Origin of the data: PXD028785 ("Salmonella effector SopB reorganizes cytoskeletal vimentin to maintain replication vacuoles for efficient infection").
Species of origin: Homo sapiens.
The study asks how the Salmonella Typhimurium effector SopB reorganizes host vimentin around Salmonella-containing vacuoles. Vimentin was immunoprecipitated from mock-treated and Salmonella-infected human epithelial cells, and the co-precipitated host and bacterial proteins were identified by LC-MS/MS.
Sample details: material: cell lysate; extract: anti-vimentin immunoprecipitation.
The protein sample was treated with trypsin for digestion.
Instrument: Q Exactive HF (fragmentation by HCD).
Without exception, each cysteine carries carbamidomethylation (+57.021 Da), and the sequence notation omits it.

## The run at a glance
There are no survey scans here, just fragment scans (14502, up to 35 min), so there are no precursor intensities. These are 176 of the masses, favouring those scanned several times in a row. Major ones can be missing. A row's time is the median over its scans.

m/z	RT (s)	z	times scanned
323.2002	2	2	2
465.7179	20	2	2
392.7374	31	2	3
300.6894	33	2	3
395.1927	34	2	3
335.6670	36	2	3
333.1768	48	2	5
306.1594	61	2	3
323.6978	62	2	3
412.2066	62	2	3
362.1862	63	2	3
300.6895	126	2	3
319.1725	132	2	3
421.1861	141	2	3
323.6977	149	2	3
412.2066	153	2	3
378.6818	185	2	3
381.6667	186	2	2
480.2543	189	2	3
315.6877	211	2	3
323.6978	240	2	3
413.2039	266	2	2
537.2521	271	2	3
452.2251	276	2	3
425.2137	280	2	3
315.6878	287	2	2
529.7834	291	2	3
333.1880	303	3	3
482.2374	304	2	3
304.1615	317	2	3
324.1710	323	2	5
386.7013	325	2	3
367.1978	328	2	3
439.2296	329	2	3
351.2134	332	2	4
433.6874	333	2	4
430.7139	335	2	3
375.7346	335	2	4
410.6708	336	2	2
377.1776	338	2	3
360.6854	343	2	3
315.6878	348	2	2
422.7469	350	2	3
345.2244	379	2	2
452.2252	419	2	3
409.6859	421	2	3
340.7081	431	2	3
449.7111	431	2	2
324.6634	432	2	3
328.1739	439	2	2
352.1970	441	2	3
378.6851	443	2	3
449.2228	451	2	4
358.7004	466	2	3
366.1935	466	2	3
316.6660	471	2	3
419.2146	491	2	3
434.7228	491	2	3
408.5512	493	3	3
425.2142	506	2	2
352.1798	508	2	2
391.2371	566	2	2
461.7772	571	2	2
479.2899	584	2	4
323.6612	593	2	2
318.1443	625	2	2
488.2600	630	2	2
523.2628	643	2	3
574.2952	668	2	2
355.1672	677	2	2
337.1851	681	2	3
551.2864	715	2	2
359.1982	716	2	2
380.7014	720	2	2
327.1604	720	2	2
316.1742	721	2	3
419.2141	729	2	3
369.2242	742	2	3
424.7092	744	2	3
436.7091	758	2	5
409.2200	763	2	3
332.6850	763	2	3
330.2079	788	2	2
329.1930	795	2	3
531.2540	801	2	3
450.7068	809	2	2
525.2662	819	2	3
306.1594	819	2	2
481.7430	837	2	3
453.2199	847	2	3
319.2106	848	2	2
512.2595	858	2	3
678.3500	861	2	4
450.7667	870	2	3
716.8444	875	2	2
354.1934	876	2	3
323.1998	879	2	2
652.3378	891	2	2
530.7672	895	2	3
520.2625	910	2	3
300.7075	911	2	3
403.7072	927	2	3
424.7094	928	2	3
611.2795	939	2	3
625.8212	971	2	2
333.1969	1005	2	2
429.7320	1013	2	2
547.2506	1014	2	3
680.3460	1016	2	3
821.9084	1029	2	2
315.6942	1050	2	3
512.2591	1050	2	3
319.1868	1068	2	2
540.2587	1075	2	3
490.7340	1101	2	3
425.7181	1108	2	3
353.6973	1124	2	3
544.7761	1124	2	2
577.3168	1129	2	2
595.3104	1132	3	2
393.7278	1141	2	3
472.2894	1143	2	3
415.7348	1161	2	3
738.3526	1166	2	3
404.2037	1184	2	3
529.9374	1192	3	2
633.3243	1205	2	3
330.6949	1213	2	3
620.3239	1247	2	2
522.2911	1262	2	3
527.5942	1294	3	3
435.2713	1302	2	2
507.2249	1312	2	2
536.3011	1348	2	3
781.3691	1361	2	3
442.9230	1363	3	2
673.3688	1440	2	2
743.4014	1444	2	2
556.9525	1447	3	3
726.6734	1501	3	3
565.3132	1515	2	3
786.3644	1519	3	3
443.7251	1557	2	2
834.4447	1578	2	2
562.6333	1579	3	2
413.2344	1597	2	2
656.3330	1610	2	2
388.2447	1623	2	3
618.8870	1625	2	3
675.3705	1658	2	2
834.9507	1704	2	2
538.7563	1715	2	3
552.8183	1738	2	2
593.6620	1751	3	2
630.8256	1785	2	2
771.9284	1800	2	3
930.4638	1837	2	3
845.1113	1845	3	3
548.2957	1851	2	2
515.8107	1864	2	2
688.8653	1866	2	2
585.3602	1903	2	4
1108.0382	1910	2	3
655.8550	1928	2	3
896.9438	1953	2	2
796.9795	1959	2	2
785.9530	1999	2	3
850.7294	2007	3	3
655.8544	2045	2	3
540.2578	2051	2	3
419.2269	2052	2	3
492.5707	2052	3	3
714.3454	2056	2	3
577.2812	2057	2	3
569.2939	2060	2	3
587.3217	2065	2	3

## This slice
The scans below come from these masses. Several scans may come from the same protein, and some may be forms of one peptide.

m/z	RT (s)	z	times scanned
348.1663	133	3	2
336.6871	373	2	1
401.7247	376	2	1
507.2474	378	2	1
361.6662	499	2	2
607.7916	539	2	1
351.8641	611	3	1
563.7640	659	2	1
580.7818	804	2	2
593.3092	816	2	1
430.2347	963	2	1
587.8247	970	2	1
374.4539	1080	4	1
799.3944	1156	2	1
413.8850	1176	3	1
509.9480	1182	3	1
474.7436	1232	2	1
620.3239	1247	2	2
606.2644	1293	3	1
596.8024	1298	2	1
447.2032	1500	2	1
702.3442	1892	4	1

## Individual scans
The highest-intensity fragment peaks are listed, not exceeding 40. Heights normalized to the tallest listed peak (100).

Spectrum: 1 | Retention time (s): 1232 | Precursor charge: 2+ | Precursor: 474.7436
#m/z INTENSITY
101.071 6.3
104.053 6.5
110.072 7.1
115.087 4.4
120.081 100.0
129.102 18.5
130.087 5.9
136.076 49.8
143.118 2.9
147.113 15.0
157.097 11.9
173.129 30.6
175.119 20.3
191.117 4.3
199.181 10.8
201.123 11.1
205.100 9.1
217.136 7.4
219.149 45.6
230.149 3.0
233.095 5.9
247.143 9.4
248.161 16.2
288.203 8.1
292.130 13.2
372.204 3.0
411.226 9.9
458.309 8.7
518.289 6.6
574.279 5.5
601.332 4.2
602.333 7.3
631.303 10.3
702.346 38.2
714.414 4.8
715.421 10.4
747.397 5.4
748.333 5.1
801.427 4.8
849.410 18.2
Peptide call: VFAGYYTK (prob. 99%)
Protein: Procollagen-lysine,2-oxoglutarate 5-dioxygenase 2 (PLOD2, O00469)
Fragment assignments:
mz,ion
120.081,F immonium
129.102,y1-H2O
130.087,y1-NH3
136.076,Y immonium
147.113,y1
219.149,a2
230.149,y2-H2O
247.143,b2
248.161,y2
292.130,int(AGY)
411.226,y3
574.279,y4
631.303,y5
702.346,y6
849.410,y7

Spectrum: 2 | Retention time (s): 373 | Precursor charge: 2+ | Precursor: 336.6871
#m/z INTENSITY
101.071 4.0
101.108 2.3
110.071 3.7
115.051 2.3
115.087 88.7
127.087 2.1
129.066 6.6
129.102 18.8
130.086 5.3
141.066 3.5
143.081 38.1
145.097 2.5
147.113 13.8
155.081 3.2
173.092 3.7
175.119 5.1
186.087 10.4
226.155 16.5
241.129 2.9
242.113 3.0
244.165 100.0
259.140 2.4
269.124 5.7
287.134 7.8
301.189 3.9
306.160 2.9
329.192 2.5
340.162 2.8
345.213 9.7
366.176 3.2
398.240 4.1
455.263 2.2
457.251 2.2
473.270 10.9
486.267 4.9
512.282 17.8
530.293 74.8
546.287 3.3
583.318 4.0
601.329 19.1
Peptide call: AAGGATPK (prob. 98%)
Protein: Histone H1.2 (H1-2, P16403)
Fragment assignments:
mz,ion
101.071,int(AG-CO)
101.108,K immonium
115.051,int(GG)
115.087,a2
129.066,int(AG)
129.102,y1-H2O
130.086,y1-NH3
143.081,b2
145.097,int(AT-CO)
147.113,y1
155.081,int(AT-H2O)
173.092,int(AT)
186.087,int(AGG)
226.155,y2-H2O
244.165,y2
287.134,int(GGAT)
345.213,y3
398.240,y4-H2O
455.263,y5-H2O
473.270,y5
512.282,y6-H2O
530.293,y6
583.318,y7-H2O
601.329,y7

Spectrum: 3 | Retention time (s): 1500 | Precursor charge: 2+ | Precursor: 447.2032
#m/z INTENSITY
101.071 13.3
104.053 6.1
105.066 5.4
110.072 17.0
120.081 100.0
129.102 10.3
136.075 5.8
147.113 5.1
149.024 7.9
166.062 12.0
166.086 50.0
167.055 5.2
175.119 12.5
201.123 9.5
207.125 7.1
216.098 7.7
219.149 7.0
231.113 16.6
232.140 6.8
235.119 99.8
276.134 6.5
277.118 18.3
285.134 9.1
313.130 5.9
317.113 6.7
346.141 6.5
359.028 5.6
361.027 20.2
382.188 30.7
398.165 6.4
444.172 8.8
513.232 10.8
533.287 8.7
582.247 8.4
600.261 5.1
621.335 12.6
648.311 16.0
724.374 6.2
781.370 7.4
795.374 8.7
Peptide call: PHFMSQF (prob. 98%)
Protein: Methionine aminopeptidase 1 (METAP1, P53582)
Fragment assignments:
mz,ion
101.071,Q immonium
104.053,M immonium
110.072,H immonium
120.081,F immonium
166.086,y1
207.125,a2
216.098,int(SQ)
235.119,b2
276.134,y2-H2O
277.118,y2-NH3
285.134,int(HF)
382.188,b3
513.232,b4
582.247,b5-H2O
600.261,b5

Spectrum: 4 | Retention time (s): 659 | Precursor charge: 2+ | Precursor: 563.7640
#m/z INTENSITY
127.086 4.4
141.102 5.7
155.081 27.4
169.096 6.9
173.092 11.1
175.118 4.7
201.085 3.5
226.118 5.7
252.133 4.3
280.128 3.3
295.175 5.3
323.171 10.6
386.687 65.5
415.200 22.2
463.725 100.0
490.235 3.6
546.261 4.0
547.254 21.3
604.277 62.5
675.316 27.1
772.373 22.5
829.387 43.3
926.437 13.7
Peptide call: EAPGPAGGGGGGSR (prob. 99%)
Protein: Telomerase RNA component interacting RNase (TRIR, Q9BQ61)
Fragment assignments:
mz,ion
127.086,int(PG-CO)
141.102,int(AP-CO)
155.081,int(PG)
169.096,int(AP)
173.092,a2
175.118,y1
201.085,b2
226.118,int(APG)
252.133,int(PGP)
280.128,b3-H2O
323.171,int(APGP)
386.687,y10^2
415.200,y11^2
463.725,y12^2
490.235,y6
547.254,y7
604.277,y8
675.316,y9
772.373,y10
829.387,y11
926.437,y12

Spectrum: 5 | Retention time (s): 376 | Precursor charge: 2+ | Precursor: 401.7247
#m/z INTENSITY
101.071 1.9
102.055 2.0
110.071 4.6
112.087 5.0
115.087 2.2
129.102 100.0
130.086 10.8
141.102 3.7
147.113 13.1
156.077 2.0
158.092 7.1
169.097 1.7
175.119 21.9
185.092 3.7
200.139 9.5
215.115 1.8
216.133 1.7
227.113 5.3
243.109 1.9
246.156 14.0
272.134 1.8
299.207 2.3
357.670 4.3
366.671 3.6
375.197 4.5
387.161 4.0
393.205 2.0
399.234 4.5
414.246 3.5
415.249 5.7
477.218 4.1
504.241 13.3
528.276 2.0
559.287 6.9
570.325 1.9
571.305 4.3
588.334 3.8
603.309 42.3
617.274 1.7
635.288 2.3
Peptide call: AKVEEAR (prob. 80%)
Fragment assignments:
mz,ion
102.055,E immonium
112.087,R-NH3 immonium
158.092,y1-NH3
175.119,y1
200.139,b2
246.156,y2
299.207,b3
375.197,y3
504.241,y4
603.309,y5

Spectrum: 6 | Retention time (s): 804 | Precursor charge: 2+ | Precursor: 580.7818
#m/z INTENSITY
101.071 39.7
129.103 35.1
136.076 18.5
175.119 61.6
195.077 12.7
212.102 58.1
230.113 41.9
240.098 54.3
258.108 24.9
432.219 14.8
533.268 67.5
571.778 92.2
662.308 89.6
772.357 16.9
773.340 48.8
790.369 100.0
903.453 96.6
Peptide call: QELQETQER (prob. 99%)
Protein: Golgin subfamily A member 2 (GOLGA2, Q08379)
Fragment assignments:
mz,ion
101.071,a1
175.119,y1
230.113,a2
240.098,b2-H2O
258.108,b2
432.219,y3
533.268,y4
571.778,precursor-H2O^2
662.308,y5
772.357,y6-H2O
773.340,y6-NH3
790.369,y6
903.453,y7

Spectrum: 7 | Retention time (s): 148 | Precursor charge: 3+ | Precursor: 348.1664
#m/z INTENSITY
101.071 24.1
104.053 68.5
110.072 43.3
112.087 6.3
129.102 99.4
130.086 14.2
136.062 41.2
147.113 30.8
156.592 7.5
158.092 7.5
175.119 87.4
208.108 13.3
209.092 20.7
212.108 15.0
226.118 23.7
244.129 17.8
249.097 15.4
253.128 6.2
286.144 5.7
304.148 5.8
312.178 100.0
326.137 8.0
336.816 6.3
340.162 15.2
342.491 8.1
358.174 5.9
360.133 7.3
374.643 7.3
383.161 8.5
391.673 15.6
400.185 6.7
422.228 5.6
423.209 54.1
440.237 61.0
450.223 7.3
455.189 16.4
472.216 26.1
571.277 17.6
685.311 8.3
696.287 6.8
Peptide call: DKNNMQHR (prob. 99%)
Protein: Heterogeneous nuclear ribonucleoprotein H3 (HNRNPH3, P31942)
Fragment assignments:
mz,ion
101.071,Q immonium
104.053,M immonium
110.072,H immonium
112.087,R-NH3 immonium
156.592,y2^2
158.092,y1-NH3
175.119,y1
212.108,y3-NH3^2
226.118,b2-H2O
244.129,b2
286.144,y4^2
312.178,y2
340.162,b3-H2O
342.491,precursor-NH3^3
358.174,b3
360.133,int(NNM)
391.673,y6-NH3^2
400.185,y6^2
422.228,y3-H2O
423.209,y3-NH3
440.237,y3
455.189,b4-NH3
472.216,b4
571.277,y4

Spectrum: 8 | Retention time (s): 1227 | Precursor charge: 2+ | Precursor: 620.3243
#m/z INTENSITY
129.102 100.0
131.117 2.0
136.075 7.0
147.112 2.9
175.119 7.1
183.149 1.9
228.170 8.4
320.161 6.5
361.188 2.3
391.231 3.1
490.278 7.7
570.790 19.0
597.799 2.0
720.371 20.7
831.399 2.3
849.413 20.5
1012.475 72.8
Peptide call: VKYETELAMR (prob. 99%)
Protein: Keratin, type I cytoskeletal 18 (KRT18, P05783) (or a close relative)
Fragment assignments:
mz,ion
136.075,Y immonium
175.119,y1
228.170,b2
391.231,b3
490.278,y4
570.790,y9^2
720.371,y6
831.399,y7-H2O
849.413,y7
1012.475,y8

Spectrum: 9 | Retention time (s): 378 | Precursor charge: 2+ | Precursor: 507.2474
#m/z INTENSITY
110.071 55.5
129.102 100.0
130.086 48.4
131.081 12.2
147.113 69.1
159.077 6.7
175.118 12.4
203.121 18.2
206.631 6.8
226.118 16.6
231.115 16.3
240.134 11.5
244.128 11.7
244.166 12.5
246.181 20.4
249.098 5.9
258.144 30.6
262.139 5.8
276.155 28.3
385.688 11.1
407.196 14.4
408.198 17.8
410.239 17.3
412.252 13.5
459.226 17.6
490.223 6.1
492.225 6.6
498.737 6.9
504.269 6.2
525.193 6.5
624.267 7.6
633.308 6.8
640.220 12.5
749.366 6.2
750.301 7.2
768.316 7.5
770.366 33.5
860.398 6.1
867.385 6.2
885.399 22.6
Peptide call: KN(+0.98)HEEEVK (prob. 99%)
Protein: Keratin, type I cytoskeletal 18 (KRT18, P05783) (or a close relative)
Fragment assignments:
mz,ion
110.071,H immonium
129.102,y1-H2O
130.086,y1-NH3
147.113,y1
226.118,b2-H2O
244.128,b2
246.181,y2
385.688,y6^2
492.225,b4-H2O
498.737,precursor-NH3^2
504.269,y4
525.193,int(HEEE)
633.308,y5
750.301,b6-H2O
768.316,b6
770.366,y6
867.385,b7
885.399,y7

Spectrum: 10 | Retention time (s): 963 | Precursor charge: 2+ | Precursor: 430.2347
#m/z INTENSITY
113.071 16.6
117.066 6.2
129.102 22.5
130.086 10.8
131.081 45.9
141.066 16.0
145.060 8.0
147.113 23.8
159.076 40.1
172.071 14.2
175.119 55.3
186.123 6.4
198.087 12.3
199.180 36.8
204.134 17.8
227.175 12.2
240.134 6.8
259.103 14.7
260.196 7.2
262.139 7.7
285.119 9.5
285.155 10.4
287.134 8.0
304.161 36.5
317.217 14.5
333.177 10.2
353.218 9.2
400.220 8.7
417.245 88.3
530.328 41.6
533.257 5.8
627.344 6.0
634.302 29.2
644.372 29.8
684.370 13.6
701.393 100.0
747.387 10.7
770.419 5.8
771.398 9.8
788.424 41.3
Peptide call: TGNGLLER (prob. 70%); or TGGNLLER (prob. 25%)
Two adjacent residues could be the other way round.
Protein: Prominin-1 (PROM1, O43490), if the peptide is right
Fragment assignments, assuming the first:
mz,ion
131.081,a2
141.066,b2-H2O
159.076,b2
172.071,int(GN)
175.119,y1
199.180,int(LL-CO)
227.175,int(LL)
285.155,int(NGL)
287.134,y2-NH3
304.161,y2
400.220,y3-NH3
417.245,y3
530.328,y4
684.370,y6-NH3
701.393,y6

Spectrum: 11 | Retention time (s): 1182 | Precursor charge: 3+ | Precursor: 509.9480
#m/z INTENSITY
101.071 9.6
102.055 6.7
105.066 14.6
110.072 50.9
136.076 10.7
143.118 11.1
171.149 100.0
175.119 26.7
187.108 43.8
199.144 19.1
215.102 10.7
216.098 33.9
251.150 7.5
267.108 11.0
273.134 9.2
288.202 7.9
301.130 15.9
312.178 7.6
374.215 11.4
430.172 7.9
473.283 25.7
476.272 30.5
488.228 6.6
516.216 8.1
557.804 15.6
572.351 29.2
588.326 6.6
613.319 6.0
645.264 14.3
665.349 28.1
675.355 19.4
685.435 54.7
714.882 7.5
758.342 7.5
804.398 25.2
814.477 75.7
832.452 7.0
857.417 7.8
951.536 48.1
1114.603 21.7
Peptide call: VVSQYHELVVQAR (prob. 99%)
Protein: MICOS complex subunit MIC60 (IMMT, Q16891)
Fragment assignments:
mz,ion
101.071,Q immonium
102.055,E immonium
110.072,H immonium
136.076,Y immonium
171.149,a2
175.119,y1
187.108,int(VS)
199.144,b2
216.098,int(SQ)
267.108,int(HE)
273.134,int(YH-CO)
301.130,int(YH)
374.215,y3
430.172,int(YHE)
473.283,y4
476.272,y8^2
516.216,int(SQYH)
557.804,y9^2
572.351,y5
613.319,y10-NH3^2
665.349,y11^2
685.435,y6
714.882,y12^2
814.477,y7
951.536,y8
1114.603,y9

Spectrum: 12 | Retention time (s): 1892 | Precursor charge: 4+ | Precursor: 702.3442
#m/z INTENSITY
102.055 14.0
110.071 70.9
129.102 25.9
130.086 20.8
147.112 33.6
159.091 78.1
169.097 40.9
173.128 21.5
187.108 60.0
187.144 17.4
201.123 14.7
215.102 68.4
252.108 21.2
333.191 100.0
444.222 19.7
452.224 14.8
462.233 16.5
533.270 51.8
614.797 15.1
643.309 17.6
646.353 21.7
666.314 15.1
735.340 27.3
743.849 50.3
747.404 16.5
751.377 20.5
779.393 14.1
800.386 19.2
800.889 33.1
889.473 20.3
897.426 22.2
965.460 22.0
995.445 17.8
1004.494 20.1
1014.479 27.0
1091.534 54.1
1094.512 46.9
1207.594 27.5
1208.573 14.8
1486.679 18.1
Peptide call: VDTVNHLADELINSGHSDAATIAEWK (prob. 99%)
Protein: Spectrin beta chain, non-erythrocytic 1 (SPTBN1, Q01082)
Fragment assignments:
mz,ion
102.055,E immonium
110.071,H immonium
129.102,y1-H2O
130.086,y1-NH3
147.112,y1
159.091,W immonium
173.128,int(TV-CO)
187.108,a2
201.123,int(TV)
215.102,b2
252.108,int(NH)
333.191,y2
444.222,y3-H2O
452.224,int(TVNH)
462.233,y3
533.270,y4
614.797,y11^2
643.309,y12^2
646.353,y5
666.314,b6
735.340,y14-NH3^2
743.849,y14^2
747.404,y6
779.393,b7
800.386,y15^2
800.889,y15^2 13C
889.473,y8
965.460,b9
1004.494,y9
1014.479,y19^2
1091.534,y10
1094.512,b10
1207.594,b11
1486.679,y14

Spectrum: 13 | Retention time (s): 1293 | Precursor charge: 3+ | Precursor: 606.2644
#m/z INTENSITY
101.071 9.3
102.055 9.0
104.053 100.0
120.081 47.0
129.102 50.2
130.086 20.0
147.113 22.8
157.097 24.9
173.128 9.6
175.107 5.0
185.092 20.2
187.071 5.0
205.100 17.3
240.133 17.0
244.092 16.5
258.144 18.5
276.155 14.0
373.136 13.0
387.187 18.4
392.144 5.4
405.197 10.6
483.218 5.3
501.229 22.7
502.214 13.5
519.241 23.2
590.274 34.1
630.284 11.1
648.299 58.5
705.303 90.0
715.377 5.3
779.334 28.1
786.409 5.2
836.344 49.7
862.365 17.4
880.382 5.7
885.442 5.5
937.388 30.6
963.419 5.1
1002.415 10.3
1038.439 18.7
Peptide call: KQEDFMTTMDANEEK (prob. 99%)
Protein: Spectrin beta chain, non-erythrocytic 1 (SPTBN1, Q01082)
Fragment assignments:
mz,ion
101.071,Q immonium
102.055,E immonium
104.053,M immonium
120.081,b2-H2O^2
129.102,y1-H2O
130.086,y1-NH3
147.113,y1
185.092,b3-NH3^2
187.071,int(DA)
240.133,b2-NH3
244.092,int(NE)
258.144,y2-H2O
276.155,y2
373.136,int(QED)
387.187,y3-H2O
392.144,int(EDF)
405.197,y3
483.218,b4-H2O
501.229,b4
502.214,y4-NH3
519.241,y4
590.274,y5
630.284,b5-H2O
648.299,b5
705.303,y6
779.334,b6
836.344,y7
862.365,b7-H2O
880.382,b7
937.388,y8
963.419,b8-H2O
1038.439,y9

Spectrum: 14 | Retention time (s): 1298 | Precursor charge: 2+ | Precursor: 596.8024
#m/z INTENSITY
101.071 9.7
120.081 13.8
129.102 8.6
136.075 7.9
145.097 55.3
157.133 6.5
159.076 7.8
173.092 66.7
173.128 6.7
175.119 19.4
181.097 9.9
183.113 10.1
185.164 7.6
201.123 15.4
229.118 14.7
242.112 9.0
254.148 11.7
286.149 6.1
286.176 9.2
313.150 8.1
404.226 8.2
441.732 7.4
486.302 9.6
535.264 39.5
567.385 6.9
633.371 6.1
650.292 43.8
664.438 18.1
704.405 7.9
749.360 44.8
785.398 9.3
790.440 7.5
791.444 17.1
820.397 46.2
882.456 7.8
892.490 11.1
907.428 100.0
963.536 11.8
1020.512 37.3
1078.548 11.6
Peptide call: TALSAVDMTQR (prob. 99%)
Protein: DNA-directed RNA polymerase I subunit RPA1 (POLR1A, O95602)
Fragment assignments:
mz,ion
101.071,Q immonium
145.097,a2
159.076,int(SA)
173.092,b2
173.128,int(LS-CO)
175.119,y1
183.113,int(LS-H2O)
201.123,int(LS)
286.149,y2-NH3
286.176,b3
404.226,y3
535.264,y4
650.292,y5
749.360,y6
820.397,y7
907.428,y8
1020.512,y9

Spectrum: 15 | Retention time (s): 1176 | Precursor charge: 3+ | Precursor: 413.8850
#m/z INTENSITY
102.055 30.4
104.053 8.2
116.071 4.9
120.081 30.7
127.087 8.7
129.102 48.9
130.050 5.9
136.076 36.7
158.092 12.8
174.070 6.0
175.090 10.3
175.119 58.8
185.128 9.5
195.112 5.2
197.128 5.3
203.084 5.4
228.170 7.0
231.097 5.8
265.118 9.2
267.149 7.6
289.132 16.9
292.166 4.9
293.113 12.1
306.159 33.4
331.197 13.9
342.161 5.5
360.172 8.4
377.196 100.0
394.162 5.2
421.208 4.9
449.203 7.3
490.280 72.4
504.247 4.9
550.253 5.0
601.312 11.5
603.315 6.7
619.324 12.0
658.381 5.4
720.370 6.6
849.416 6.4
Same neutral mass as scan 8, in a different charge state. Shared peaks include scan 8's b2, y1, y4, y6 and y7.
Peptide call: VKYETELAMR (prob. 98%)
Protein: Keratin, type I cytoskeletal 18 (KRT18, P05783) (or a close relative)
Fragment assignments:
mz,ion
102.055,E immonium
104.053,M immonium
136.076,Y immonium
158.092,y1-NH3
175.090,int(AM-CO)
175.119,y1
185.128,int(LA)
203.084,int(AM)
228.170,b2
231.097,int(ET)
265.118,int(YE-CO)
289.132,y2-NH3
292.166,int(KY)
293.113,int(YE)
306.159,y2
360.172,y3-NH3
377.196,y3
394.162,int(YET)
421.208,int(KYE)
490.280,y4
601.312,y5-H2O
603.315,b5-H2O
619.324,y5
720.370,y6
849.416,y7

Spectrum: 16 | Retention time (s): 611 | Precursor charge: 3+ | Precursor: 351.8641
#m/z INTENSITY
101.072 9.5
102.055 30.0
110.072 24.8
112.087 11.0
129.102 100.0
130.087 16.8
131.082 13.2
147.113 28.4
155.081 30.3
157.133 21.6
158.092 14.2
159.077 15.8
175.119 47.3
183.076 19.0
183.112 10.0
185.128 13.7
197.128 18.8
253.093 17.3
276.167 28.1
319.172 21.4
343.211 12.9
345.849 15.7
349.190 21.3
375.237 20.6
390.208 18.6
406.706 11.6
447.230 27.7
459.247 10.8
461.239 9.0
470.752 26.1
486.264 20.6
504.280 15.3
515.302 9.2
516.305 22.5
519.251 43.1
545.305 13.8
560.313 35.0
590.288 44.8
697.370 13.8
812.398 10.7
Peptide call: IKDHLQSGR (prob. 99%)
Protein: ATP-dependent RNA helicase DDX50 (DDX50, Q9BQ39)
Fragment assignments:
mz,ion
101.072,Q immonium
110.072,H immonium
112.087,R-NH3 immonium
158.092,y1-NH3
175.119,y1
319.172,y3
349.190,y6^2
406.706,y7^2
447.230,y4
470.752,y8^2
560.313,y5
697.370,y6
812.398,y7

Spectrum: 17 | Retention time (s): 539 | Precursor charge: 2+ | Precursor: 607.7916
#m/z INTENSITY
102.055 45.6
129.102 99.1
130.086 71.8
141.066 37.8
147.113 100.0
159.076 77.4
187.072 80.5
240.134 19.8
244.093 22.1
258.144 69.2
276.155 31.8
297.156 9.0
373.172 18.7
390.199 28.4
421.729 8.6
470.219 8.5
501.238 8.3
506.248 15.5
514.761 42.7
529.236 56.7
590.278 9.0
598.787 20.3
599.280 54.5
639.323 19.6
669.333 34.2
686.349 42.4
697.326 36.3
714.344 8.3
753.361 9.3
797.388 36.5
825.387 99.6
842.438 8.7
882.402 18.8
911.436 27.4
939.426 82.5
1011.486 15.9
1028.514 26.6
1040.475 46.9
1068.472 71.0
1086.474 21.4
Peptide call: GEGERPAQNEK (prob. 99%)
Protein: Heterogeneous nuclear ribonucleoprotein M (HNRNPM, P52272)
Fragment assignments:
mz,ion
102.055,E immonium
129.102,y1-H2O
130.086,y1-NH3
147.113,y1
159.076,a2
187.072,b2
244.093,b3
258.144,y2-H2O
276.155,y2
297.156,int(PAQ)
373.172,y3-NH3
390.199,y3
421.729,y7^2
470.219,b9^2
501.238,a5
506.248,y9-NH3^2
514.761,y9^2
529.236,b5
598.787,precursor-H2O^2
599.280,precursor-NH3^2
669.333,a7
686.349,y6
697.326,b7
797.388,a8
825.387,b8
911.436,a9
939.426,b9
1011.486,y9-NH3
1028.514,y9
1040.475,a10
1068.472,b10

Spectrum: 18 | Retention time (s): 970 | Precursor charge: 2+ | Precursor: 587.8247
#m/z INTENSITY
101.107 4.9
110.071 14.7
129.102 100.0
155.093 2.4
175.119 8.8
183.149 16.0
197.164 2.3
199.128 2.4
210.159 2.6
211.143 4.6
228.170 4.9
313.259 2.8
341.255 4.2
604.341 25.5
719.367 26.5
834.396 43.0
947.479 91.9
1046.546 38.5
Peptide call: KVIDDTNITR (prob. 99%)
Protein: Keratin, type I cytoskeletal 18 (KRT18, P05783) (or a close relative)
Fragment assignments:
mz,ion
101.107,a1
175.119,y1
210.159,b2-H2O
211.143,b2-NH3
228.170,b2
313.259,a3
341.255,b3
604.341,y5
719.367,y6
834.396,y7
947.479,y8
1046.546,y9

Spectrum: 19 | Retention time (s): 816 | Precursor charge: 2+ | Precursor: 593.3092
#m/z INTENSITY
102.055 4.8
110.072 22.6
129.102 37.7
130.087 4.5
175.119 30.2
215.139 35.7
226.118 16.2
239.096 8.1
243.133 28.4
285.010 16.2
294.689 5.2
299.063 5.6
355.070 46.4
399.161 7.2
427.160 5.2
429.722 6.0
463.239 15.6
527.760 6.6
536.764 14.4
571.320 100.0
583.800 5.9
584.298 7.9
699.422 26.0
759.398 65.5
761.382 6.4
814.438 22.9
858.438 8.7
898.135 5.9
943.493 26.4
Peptide call: LEEDKPAVER (prob. 99%)
Protein: U3 small nucleolar RNA-associated protein 18 homolog (UTP18, Q9Y5J1)
Fragment assignments:
mz,ion
102.055,E immonium
175.119,y1
215.139,a2
243.133,b2
463.239,y8-H2O^2
527.760,y9-H2O^2
536.764,y9^2
571.320,y5
584.298,precursor-H2O^2
699.422,y6
814.438,y7
943.493,y8

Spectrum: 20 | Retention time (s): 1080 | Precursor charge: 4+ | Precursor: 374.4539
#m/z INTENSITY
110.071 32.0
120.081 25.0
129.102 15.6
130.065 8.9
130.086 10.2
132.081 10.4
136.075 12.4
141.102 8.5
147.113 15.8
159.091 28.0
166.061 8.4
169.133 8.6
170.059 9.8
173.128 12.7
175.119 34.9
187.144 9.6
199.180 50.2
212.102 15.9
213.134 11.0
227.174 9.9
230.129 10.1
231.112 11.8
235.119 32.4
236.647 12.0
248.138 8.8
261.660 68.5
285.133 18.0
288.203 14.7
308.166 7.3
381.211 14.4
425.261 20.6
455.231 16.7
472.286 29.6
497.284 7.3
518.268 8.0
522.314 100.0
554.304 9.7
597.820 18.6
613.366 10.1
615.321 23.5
Peptide call: LFHTAPNVPHYAK (prob. 90%)
Protein: Methionine aminopeptidase 1 (METAP1, P53582)
Fragment assignments:
mz,ion
110.071,H immonium
120.081,F immonium
129.102,y1-H2O
130.086,y1-NH3
136.075,Y immonium
147.113,y1
308.166,y5^2
381.211,y3
518.268,y4
615.321,y5

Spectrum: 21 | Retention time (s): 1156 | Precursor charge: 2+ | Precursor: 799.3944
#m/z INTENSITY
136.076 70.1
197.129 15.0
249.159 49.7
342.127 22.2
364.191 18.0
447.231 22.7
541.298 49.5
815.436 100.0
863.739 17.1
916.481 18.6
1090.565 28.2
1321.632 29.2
Peptide call: LYSSGSSTPTGLAGGSR (prob. 90%)
Protein: Signal-induced proliferation-associated 1-like protein 3 (SIPA1L3, O60292)
Fragment assignments:
mz,ion
136.076,Y immonium
249.159,a2
364.191,b3
447.231,y5
815.436,y9
916.481,y10
1321.632,y15

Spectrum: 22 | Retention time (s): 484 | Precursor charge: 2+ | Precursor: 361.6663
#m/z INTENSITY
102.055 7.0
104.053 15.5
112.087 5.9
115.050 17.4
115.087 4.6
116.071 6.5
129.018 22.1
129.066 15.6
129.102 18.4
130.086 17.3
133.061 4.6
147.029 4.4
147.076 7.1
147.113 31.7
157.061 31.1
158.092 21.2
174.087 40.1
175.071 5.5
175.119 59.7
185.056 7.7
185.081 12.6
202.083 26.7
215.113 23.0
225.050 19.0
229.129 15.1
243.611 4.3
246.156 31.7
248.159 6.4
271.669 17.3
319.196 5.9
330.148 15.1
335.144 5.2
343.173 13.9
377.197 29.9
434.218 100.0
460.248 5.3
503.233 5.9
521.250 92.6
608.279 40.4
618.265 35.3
Peptide call: NSSGMAR (prob. 99%)
Protein: Protein DEK (DEK, P35659)
Fragment assignments:
mz,ion
104.053,M immonium
112.087,R-NH3 immonium
147.076,int(SS-CO)
157.061,int(SS-H2O)
158.092,y1-NH3
174.087,a2
175.071,int(SS)
175.119,y1
185.056,b2-NH3
202.083,b2
229.129,y2-NH3
246.156,y2
377.197,y3
434.218,y4
521.250,y5
608.279,y6

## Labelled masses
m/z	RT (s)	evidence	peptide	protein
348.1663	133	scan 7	DKNNMQHR	HNRNPH3
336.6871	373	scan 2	AAGGATPK	H1-2
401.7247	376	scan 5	AKVEEAR (uncertain)	-
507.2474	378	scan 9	KN(+0.98)HEEEVK	KRT18 (or a close relative)
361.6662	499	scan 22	NSSGMAR	DEK
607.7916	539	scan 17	GEGERPAQNEK	HNRNPM
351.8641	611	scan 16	IKDHLQSGR	DDX50
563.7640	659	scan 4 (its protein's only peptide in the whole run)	EAPGPAGGGGGGSR	TRIR (rests on one peptide)
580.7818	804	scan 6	QELQETQER	GOLGA2
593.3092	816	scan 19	LEEDKPAVER	UTP18
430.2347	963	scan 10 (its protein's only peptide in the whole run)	TGNGLLER (uncertain)	PROM1, if the peptide is right (rests on one peptide)
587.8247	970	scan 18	KVIDDTNITR	KRT18 (or a close relative)
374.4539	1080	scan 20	LFHTAPNVPHYAK	METAP1
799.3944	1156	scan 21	LYSSGSSTPTGLAGGSR	SIPA1L3
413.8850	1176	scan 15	VKYETELAMR	KRT18 (or a close relative)
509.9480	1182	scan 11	VVSQYHELVVQAR	IMMT
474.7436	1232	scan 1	VFAGYYTK	PLOD2
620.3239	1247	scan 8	VKYETELAMR	KRT18 (or a close relative)
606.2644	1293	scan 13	KQEDFMTTMDANEEK	SPTBN1
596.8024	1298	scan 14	TALSAVDMTQR	POLR1A
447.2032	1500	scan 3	PHFMSQF	METAP1
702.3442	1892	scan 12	VDTVNHLADELINSGHSDAATIAEWK	SPTBN1

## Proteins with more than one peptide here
- Scans 3 and 20: 2 peptides of Methionine aminopeptidase 1 (METAP1, P53582). These scans cover residues 299-311 and 380-386 of its 386 residues.
- Scans 8, 9, 15 and 18: 3 peptides of Keratin, type I cytoskeletal 18 (KRT18, P05783). These scans cover residues 166-175, 187-196 and 215-222 of its 430 residues.
- Scans 12 and 13: 2 peptides of Spectrin beta chain, non-erythrocytic 1 (SPTBN1, Q01082). These scans cover residues 1210-1224 and 1755-1780 of its 2364 residues.